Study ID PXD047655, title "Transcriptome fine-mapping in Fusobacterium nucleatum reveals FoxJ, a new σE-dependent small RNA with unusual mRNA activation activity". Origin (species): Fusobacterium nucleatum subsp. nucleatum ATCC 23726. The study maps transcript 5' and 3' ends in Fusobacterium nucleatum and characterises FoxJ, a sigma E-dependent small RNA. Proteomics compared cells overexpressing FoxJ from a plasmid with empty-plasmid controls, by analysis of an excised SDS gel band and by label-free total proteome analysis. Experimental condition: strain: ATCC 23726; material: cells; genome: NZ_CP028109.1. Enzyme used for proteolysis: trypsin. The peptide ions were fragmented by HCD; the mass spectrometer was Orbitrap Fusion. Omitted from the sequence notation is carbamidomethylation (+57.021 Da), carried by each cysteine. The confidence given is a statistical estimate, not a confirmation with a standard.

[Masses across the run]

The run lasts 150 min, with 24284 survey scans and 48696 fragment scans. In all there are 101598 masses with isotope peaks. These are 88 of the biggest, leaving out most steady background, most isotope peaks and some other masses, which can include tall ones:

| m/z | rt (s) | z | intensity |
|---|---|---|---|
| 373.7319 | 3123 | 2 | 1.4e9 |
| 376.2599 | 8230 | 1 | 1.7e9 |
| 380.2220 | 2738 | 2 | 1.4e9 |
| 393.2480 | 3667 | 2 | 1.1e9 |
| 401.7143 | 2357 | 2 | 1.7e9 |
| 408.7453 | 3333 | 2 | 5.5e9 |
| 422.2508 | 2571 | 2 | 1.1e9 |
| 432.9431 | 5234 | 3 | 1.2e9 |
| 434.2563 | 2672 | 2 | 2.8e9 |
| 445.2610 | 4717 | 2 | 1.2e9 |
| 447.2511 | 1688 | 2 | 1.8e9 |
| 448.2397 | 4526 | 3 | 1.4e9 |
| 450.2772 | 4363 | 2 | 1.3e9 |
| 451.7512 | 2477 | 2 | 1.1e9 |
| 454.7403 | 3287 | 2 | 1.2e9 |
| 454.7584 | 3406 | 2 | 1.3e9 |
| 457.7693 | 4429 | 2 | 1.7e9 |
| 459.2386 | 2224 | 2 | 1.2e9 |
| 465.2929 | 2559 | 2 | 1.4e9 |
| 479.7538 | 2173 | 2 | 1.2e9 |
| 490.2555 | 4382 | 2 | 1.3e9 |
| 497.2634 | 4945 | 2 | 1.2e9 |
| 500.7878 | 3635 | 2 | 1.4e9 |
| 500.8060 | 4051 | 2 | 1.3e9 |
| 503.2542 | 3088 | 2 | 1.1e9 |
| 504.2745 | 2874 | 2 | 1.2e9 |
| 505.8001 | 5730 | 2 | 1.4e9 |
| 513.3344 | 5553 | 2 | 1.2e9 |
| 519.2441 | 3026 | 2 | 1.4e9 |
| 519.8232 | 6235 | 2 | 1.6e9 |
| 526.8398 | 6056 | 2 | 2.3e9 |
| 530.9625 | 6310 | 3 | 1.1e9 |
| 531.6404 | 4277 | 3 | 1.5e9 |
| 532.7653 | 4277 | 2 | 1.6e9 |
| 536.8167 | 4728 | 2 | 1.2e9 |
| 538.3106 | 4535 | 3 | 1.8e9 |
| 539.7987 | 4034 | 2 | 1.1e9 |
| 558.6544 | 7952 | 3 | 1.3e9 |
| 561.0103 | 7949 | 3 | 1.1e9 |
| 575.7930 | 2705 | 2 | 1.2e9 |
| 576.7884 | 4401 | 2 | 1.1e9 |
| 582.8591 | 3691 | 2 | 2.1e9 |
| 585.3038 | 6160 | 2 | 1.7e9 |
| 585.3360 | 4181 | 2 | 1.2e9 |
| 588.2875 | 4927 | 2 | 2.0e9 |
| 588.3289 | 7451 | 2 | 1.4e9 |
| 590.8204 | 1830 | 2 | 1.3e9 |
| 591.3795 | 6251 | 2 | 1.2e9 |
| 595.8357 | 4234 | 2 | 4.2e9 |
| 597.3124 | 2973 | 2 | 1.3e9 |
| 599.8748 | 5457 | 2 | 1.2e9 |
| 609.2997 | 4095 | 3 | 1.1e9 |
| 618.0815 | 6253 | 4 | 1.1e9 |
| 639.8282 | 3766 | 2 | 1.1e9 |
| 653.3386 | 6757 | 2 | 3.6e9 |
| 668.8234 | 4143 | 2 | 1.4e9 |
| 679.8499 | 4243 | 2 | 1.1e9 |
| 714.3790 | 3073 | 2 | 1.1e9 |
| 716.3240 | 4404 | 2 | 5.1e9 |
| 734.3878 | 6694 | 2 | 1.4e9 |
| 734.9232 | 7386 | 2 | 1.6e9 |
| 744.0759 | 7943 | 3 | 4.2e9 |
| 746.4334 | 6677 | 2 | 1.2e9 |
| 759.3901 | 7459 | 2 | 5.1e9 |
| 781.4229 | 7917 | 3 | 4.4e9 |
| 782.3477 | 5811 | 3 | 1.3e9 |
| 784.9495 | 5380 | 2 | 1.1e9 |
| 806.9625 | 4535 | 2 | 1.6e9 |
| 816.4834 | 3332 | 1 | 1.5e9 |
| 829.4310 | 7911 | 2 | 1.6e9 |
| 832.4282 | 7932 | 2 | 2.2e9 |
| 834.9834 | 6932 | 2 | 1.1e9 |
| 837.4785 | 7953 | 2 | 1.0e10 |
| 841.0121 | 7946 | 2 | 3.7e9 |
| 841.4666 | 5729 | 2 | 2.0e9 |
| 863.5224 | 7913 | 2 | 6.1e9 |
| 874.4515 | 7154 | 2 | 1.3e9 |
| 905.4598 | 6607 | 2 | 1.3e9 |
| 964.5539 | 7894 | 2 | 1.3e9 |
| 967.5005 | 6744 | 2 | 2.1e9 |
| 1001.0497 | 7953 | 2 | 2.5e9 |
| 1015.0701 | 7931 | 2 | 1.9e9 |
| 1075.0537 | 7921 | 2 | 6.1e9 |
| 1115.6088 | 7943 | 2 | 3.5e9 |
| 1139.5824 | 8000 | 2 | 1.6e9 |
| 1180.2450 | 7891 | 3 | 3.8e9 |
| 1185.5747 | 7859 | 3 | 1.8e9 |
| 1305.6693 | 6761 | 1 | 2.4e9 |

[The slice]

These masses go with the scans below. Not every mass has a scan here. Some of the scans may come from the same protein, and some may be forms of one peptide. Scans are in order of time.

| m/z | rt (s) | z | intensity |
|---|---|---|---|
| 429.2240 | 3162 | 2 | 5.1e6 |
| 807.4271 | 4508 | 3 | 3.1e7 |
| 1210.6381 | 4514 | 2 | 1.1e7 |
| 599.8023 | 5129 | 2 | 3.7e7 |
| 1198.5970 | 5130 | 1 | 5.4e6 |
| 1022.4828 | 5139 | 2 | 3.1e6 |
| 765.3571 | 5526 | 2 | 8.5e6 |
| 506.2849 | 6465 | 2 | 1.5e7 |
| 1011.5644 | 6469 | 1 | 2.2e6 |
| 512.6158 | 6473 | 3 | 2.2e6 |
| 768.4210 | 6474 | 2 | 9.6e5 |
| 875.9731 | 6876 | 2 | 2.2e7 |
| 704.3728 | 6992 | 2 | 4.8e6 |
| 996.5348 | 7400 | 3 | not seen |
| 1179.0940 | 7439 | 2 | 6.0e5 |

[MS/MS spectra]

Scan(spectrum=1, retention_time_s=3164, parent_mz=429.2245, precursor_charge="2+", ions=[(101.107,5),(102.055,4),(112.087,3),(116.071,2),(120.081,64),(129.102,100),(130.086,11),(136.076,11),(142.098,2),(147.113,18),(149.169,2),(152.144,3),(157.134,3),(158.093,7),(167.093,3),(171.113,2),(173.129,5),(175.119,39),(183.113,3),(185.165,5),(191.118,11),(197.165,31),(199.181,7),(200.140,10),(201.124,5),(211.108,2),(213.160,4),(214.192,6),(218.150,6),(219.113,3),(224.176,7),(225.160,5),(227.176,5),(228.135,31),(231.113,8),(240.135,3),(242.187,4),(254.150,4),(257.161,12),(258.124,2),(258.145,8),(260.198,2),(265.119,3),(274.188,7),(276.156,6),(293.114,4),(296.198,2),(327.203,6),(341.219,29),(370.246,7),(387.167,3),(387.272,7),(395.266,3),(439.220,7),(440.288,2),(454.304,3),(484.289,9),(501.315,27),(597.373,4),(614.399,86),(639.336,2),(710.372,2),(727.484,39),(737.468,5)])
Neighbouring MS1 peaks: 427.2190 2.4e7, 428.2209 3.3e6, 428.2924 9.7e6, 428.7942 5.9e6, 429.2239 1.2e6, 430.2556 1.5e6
Ranked matches:
  FASIYEK 0.98
Source protein: precorrin-2 dehydrogenase (HMPREF0397_2067, D5RFT2)
Peaks accounted for: y1 = 147.113, y2 = 276.156, y3 = 439.220, y5 = 639.336, y6 = 710.372, b2 = 219.113, y1-H2O = 129.102, y1-NH3 = 130.086, y2-H2O = 258.145, a2 = 191.118, imm. K = 101.107, imm. E = 102.055, imm. F = 120.081, imm. Y = 136.076

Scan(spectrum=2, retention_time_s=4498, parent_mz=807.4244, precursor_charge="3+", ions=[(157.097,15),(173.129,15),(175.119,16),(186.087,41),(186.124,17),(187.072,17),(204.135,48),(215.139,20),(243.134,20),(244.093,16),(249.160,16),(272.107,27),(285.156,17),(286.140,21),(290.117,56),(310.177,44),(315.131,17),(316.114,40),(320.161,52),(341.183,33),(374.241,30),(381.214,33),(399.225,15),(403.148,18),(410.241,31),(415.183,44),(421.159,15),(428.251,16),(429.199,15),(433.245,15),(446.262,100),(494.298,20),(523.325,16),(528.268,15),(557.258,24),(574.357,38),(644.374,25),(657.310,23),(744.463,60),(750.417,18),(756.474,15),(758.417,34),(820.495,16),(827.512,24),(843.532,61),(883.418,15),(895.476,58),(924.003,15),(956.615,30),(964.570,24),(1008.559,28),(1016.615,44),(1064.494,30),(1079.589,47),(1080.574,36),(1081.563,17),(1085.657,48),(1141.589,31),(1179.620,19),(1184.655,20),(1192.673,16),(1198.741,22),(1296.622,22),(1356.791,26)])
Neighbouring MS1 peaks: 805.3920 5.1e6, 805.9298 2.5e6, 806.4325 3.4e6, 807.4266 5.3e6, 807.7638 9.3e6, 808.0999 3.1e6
Ranked matches:
  KTETNPETYPDKPVNVIIAYK 0.90
Source protein: Recombinase RecA (HMPREF0397_1072, D5RCY7)
Peaks accounted for: y2 = 310.177, y3 = 381.214, y4 = 494.298, y7 = 820.495, y9 = 1016.615, y12 = 1356.791, y16^2 = 924.003, b9 = 1064.494, b3-H2O = 341.183, b5-NH3 = 557.258, b8-H2O = 883.418
Another precursor seems to contribute: VGEEIEIVGIKPTTK, charge 2, m/z 806.96; its peaks: b2 = 157.097, b3 = 286.140, b4 = 415.183, y4 = 446.262, b5 = 528.268, y5 = 574.357, b6 = 657.310, y7 = 744.463, y8 = 843.532, y9 = 956.615, y10 = 1085.657, y11 = 1198.741

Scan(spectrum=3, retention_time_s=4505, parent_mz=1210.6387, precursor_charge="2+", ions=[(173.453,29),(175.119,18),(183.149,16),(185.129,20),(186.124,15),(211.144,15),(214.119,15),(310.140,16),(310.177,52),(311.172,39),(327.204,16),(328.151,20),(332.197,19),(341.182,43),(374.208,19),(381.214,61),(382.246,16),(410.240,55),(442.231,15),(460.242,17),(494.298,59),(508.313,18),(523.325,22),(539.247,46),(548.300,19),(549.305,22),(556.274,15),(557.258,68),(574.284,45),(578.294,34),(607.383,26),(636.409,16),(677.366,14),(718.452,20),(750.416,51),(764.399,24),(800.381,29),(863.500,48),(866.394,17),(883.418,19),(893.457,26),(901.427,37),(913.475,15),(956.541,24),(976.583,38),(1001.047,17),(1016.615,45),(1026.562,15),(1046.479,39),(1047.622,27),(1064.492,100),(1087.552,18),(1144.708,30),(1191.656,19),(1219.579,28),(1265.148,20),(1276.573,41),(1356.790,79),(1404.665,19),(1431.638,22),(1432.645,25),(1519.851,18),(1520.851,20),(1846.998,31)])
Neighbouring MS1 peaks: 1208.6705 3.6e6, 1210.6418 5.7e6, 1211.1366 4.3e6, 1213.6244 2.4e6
Same neutral mass as scan 2, at another charge and at about the same time. The peaks in common include that scan's b9, y2, y3, y4, y9 and y12.
Ranked matches:
  KTETNPETYPDKPVNVIIAYK 0.99
Source protein: Recombinase RecA (HMPREF0397_1072, D5RCY7)
Peaks accounted for: y2 = 310.177, y3 = 381.214, y4 = 494.298, y5 = 607.383, y9 = 1016.615, y10 = 1144.708, y12 = 1356.790, y13 = 1519.851, y16 = 1846.998, b4 = 460.242, b5 = 574.284, b7 = 800.381, b8 = 901.427, b9 = 1064.492, b11 = 1276.573, b12 = 1404.665, y19-NH3^2 = 1087.552, b3-H2O = 341.182, b4-H2O = 442.231, b5-H2O = 556.274, b5-NH3 = 557.258, b8-H2O = 883.418, b9-H2O = 1046.479, internal IA = 185.129, internal VN-CO = 186.124, internal VN = 214.119, internal PET-H2O = 310.140, internal PVN = 311.172, internal NVI = 327.204, internal PET = 328.151, internal PVNV = 410.240, internal PVNVI = 523.325, internal PVNVII = 636.409, y13 isotope = 1520.851

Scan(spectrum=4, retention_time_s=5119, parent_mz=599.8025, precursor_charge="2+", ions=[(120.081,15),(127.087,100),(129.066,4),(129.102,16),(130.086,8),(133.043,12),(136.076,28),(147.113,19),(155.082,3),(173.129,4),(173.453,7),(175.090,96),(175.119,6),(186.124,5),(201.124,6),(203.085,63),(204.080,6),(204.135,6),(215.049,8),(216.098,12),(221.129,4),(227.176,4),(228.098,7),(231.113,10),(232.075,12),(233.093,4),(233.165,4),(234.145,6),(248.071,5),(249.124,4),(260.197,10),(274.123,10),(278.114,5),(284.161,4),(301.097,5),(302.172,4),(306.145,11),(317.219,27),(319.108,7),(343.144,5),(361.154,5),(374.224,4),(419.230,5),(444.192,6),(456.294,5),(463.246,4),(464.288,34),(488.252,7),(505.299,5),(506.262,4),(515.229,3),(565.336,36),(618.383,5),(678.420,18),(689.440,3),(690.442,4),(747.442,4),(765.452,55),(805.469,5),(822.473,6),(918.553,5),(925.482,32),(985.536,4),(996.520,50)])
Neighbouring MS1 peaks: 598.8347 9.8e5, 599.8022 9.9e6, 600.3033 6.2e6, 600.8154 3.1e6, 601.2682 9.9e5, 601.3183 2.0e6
Ranked matches:
  AMACSLTFGLK 0.99
Source protein: Na+/H+ antiporter family protein (HMPREF0397_0739, D5RC04)
Peaks accounted for: y1 = 147.113, y2 = 260.197, y3 = 317.219, y4 = 464.288, y5 = 565.336, y6 = 678.420, y7 = 765.452, y8 = 925.482, y8^2 = 463.246, y9 = 996.520, b2 = 203.085, b3 = 274.123, y1-H2O = 129.102, y1-NH3 = 130.086, y7-H2O = 747.442, y7-H2O^2 = 374.224, a2 = 175.090, internal SL-CO = 173.129, internal SL = 201.124, internal AC-CO = 204.080, internal TF-CO = 221.129, internal TF-H2O = 231.113, internal AC = 232.075, internal CS = 248.071, internal TF = 249.124, internal SLT-H2O = 284.161, internal ACS-H2O = 301.097, internal SLT = 302.172, internal TFG = 306.145, internal ACS = 319.108, internal CSL-H2O = 343.144, internal CSL = 361.154, internal LTFG = 419.230, imm. F = 120.081, imm. C(cam) = 133.043

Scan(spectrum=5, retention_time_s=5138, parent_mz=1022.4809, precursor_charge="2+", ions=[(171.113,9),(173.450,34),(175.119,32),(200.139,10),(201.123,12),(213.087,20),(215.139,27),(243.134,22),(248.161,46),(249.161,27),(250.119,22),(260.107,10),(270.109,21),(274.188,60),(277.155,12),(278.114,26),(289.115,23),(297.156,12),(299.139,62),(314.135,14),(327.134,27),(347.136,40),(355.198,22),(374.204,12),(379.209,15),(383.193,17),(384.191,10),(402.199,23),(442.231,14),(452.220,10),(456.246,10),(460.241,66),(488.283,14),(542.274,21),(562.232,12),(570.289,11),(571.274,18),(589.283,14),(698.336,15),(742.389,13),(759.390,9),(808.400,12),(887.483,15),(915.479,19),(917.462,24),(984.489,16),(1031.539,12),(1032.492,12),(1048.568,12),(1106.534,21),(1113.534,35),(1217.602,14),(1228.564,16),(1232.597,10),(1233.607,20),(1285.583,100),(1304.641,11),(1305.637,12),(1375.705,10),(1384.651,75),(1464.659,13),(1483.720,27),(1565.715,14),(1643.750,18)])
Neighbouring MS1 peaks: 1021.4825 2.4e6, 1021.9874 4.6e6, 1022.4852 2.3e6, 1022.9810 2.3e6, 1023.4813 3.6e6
Ranked matches:
  NYSITCSGESEVLDVDVR at M+1 0.90
Source protein: Histidine racemase (hisR, D5RFM4)
Peaks accounted for: y1 = 175.119, y2 = 274.188, y4 = 488.283, y9 = 1031.539, y11 = 1217.602, y12 = 1304.641, y13 = 1464.659, y14 = 1565.715, b2 = 278.114, b2-H2O = 260.107, b3-H2O = 347.136, a2 = 250.119, y12 isotope = 1305.637

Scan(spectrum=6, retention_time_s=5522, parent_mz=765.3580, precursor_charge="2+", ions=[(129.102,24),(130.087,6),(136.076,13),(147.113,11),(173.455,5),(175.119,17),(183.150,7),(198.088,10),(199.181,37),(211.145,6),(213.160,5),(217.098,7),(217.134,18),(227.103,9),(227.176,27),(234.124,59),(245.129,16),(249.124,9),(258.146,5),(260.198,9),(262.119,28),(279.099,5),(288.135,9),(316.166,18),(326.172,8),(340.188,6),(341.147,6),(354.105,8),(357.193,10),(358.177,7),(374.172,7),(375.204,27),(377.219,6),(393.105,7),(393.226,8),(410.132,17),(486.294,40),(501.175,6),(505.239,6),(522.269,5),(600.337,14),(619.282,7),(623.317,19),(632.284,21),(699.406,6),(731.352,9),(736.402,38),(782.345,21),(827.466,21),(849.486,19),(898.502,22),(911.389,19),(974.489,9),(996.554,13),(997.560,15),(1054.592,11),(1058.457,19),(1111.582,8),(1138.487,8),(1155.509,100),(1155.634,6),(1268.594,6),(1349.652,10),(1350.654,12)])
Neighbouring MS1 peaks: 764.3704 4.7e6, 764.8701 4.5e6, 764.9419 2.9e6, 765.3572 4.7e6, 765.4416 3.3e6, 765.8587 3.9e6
Ranked matches:
  NFLPFEYNSNER 0.99
Source protein: Efflux ABC transporter, permease protein (HMPREF0397_1341, D5RDQ6)
Peaks accounted for: y1 = 175.119, y4 = 505.239, y5 = 619.282, y6 = 782.345, y7 = 911.389, y8 = 1058.457, y9 = 1155.509, y10 = 1268.594, b2 = 262.119, b3 = 375.204, y9-NH3 = 1138.487, b3-H2O = 357.193, b3-NH3 = 358.177, a2 = 234.124, internal PFE = 374.172, imm. Y = 136.076
Another precursor seems to contribute: IIFTGVAGAVNPEIK, charge 2, m/z 764.94; its peaks: y1 = 147.113, b2 = 227.176, y2 = 260.198, y4 = 486.294, y5 = 600.337, y6 = 699.406, y8 = 827.466, y9 = 898.502, y11 = 1054.592, y12 = 1155.634

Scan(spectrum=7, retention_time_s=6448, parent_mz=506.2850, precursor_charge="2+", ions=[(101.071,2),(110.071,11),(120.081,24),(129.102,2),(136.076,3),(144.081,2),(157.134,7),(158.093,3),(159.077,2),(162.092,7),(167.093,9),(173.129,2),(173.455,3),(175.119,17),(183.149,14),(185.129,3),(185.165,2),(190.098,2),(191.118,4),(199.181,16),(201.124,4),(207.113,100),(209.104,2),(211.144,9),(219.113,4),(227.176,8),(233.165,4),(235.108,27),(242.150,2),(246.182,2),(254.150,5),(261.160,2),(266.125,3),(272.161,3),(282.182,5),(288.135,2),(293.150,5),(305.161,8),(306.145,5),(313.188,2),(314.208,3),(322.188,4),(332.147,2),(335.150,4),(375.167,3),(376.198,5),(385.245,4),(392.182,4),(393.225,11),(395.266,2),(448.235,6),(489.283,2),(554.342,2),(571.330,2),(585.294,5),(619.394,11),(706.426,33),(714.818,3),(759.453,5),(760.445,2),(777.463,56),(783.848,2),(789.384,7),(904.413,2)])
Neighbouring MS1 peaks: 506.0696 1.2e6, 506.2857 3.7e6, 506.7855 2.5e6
Ranked matches:
  SFASLLAFR 0.99
Source protein: Histidine racemase (hisR, D5RFM4)
Peaks accounted for: y1 = 175.119, y2 = 322.188, y3 = 393.225, y5 = 619.394, y6 = 706.426, y7 = 777.463, b2 = 235.108, b3 = 306.145, y1-NH3 = 158.093, y2-NH3 = 305.161, y3-NH3 = 376.198, y4-NH3 = 489.283, y7-H2O = 759.453, b3-H2O = 288.135, b4-H2O = 375.167, a2 = 207.113, internal LA-CO = 157.134, internal AS = 159.077, internal SL-CO = 173.129, internal LA = 185.129, internal FA-CO = 191.118, internal LL-CO = 199.181, internal SL = 201.124, internal FA = 219.113, internal LL = 227.176, internal ASL-H2O = 254.150, internal ASL = 272.161, internal SLL = 314.208, internal ASLL = 385.245, imm. F = 120.081

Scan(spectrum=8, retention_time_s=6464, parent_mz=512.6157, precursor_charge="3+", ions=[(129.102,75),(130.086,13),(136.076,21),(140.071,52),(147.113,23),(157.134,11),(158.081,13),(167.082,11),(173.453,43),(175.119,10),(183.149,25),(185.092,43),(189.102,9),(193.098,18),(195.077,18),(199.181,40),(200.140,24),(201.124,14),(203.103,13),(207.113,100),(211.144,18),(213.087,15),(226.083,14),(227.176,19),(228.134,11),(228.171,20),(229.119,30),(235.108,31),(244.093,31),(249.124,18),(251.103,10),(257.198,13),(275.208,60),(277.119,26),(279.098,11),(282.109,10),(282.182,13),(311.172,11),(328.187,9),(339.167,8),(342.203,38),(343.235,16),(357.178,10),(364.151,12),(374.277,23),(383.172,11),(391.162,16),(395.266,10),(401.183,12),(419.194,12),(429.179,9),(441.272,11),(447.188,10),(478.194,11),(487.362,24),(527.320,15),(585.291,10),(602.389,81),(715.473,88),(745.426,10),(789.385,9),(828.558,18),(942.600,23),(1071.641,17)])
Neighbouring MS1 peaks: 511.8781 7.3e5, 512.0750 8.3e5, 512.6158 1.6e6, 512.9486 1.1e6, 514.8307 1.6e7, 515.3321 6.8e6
Ranked matches:
  ETSFENIIDLVKK 0.99
Source protein: Histidine racemase (hisR, D5RFM4)
Peaks accounted for: y1 = 147.113, y2 = 275.208, y3 = 374.277, y4 = 487.362, y5 = 602.389, y6 = 715.473, y7 = 828.558, y8 = 942.600, y9 = 1071.641, y1-H2O = 129.102, y1-NH3 = 130.086, y2-H2O = 257.198, y9-H2O^2 = 527.320, b2-H2O = 213.087, b4-H2O = 447.188, a2 = 203.103, internal DLV = 328.187, internal ENI-H2O = 339.167, internal IID = 342.203, internal ENI = 357.178, internal SFE = 364.151, internal FEN = 391.162, internal IDLV = 441.272, internal SFEN = 478.194

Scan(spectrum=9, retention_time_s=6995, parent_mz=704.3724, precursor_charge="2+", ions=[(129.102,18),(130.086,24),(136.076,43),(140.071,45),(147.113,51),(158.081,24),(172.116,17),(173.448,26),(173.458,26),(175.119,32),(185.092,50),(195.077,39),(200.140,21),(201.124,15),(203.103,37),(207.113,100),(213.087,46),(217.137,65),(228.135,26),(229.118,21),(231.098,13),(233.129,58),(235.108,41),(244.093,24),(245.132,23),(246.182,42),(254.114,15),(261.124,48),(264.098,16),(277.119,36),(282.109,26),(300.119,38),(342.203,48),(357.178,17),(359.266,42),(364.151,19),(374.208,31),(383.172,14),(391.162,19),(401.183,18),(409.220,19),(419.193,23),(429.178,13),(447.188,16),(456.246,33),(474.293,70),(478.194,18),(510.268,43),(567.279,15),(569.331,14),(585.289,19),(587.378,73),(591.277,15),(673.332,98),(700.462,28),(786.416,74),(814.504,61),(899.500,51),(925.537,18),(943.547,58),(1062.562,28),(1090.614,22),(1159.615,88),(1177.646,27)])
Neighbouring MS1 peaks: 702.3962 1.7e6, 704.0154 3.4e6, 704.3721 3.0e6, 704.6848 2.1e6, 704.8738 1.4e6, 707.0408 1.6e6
Compared with scan 8, the neutral mass is about 128.10 Da lighter. Recurring here: scan 8's y1. Moved by the same mass: scan 8's y3 to 246.182 (y2 here), y4 to 359.266 (y3 here), y5 to 474.293 (y4 here), y6 to 587.378 (y5 here), y7 to 700.462 (y6 here).
Ranked matches:
  ETSFENIIDLVK 0.99
Source protein: Histidine racemase (hisR, D5RFM4)
Peaks accounted for: y1 = 147.113, y2 = 246.182, y3 = 359.266, y4 = 474.293, y5 = 587.378, y6 = 700.462, y7 = 814.504, y8 = 943.547, y9 = 1090.614, y10 = 1177.646, b2 = 231.098, y1-H2O = 129.102, y1-NH3 = 130.086, y8-H2O = 925.537, b2-H2O = 213.087, b3-H2O = 300.119, b4-H2O = 447.188, a2 = 203.103, internal IID = 342.203, internal ENI = 357.178, internal SFE = 364.151, internal FEN = 391.162, internal NIID = 456.246, internal SFEN = 478.194
Another precursor seems to contribute: MLSFEGNTAPYLLYTYAR, charge 3, m/z 704.02; its peaks: y1 = 175.119, b2 = 245.132, y3 = 409.220, y4 = 510.268, y5 = 673.332, y6 = 786.416, y7 = 899.500, y8 = 1062.562, y9 = 1159.615

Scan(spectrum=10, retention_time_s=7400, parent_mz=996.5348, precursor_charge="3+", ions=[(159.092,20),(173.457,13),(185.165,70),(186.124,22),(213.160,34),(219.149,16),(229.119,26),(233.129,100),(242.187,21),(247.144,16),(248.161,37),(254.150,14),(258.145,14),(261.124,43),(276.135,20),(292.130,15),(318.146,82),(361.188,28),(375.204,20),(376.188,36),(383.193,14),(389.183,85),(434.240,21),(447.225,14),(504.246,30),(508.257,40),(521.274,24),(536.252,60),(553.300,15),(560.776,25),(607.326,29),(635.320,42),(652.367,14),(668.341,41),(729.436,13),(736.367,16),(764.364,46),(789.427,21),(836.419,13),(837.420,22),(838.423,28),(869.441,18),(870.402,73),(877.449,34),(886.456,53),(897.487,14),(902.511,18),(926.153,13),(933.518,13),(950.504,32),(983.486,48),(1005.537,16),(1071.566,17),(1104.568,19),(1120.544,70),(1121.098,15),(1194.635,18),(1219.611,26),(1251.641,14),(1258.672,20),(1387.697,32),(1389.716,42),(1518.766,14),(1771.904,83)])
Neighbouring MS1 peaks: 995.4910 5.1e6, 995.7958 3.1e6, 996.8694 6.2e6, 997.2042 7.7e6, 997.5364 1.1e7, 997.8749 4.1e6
Ranked matches: no peptide assigned
Some peaks fit a peptide that may have been co-isolated: VLPYGAFVEIKPGVEGLVHISDFSWTK, charge 3, m/z 996.87; its peaks: b2 = 213.160, y2 = 248.161, y3 = 434.240, y4 = 521.274, y5 = 668.341, y7 = 870.402, y8 = 983.486, y9 = 1120.544, y10 = 1219.611, y12 = 1389.716, y13 = 1518.766, y16 = 1771.904

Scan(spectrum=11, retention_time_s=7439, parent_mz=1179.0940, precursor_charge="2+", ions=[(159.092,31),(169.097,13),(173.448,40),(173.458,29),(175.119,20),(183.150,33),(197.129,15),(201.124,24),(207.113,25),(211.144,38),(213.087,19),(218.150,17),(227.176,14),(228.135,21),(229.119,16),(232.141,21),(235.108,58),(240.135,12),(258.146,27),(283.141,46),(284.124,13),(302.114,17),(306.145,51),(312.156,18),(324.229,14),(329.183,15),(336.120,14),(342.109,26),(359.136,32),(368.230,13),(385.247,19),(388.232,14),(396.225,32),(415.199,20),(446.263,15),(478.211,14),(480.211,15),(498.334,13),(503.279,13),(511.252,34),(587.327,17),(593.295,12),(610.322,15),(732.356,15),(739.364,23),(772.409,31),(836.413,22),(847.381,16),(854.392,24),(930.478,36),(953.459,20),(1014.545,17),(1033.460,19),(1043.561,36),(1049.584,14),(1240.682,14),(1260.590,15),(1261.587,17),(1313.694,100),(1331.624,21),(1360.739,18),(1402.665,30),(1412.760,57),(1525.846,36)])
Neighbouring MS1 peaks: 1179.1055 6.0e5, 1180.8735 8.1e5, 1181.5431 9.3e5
Ranked matches:
  AYAVSFNQDPDVFETLIVEAK at M+1 0.60
  none of these 0.40
Source protein: Efflux ABC transporter, permease protein (HMPREF0397_1341, D5RDQ6), if the peptide is right
Peaks accounted for: y2 = 218.150, y4 = 446.263, y9 = 1049.584, y12 = 1360.739, b2 = 235.108, b3 = 306.145, y2-NH3 = 201.124, y3-H2O = 329.183, a2 = 207.113

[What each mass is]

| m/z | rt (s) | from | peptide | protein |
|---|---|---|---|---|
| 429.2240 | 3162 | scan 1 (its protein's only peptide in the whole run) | FASIYEK | precorrin-2 dehydrogenase (D5RFT2) (rests on one peptide) |
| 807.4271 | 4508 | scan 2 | KTETNPETYPDKPVNVIIAYK | Recombinase RecA (D5RCY7) |
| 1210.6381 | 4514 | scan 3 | KTETNPETYPDKPVNVIIAYK | Recombinase RecA (D5RCY7) |
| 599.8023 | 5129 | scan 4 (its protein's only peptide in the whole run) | AMACSLTFGLK | Na+/H+ antiporter family protein (D5RC04) (rests on one peptide) |
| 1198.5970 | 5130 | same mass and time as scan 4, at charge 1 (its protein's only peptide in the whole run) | AMACSLTFGLK | Na+/H+ antiporter family protein (D5RC04) (rests on one peptide) |
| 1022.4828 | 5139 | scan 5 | NYSITCSGESEVLDVDVR at M+1 | hisR |
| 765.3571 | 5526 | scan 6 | NFLPFEYNSNER | Efflux ABC transporter, permease protein (D5RDQ6) |
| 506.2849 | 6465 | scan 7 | SFASLLAFR | hisR |
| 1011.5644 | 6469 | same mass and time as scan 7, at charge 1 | SFASLLAFR | hisR |
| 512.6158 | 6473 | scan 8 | ETSFENIIDLVKK | hisR |
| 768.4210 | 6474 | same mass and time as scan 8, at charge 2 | ETSFENIIDLVKK | hisR |
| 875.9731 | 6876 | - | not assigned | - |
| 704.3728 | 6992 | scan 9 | ETSFENIIDLVK | hisR |
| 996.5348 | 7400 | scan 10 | not assigned | - |
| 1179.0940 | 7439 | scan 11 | AYAVSFNQDPDVFETLIVEAK at M+1 (uncertain) | Efflux ABC transporter, permease protein (D5RDQ6), if the peptide is right |

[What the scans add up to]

- Scans 5, 7, 8 and 9: 4 peptides of Histidine racemase (hisR, D5RFM4). These scans cover residues 73-81, 90-107 and 157-169 of its 263 residues.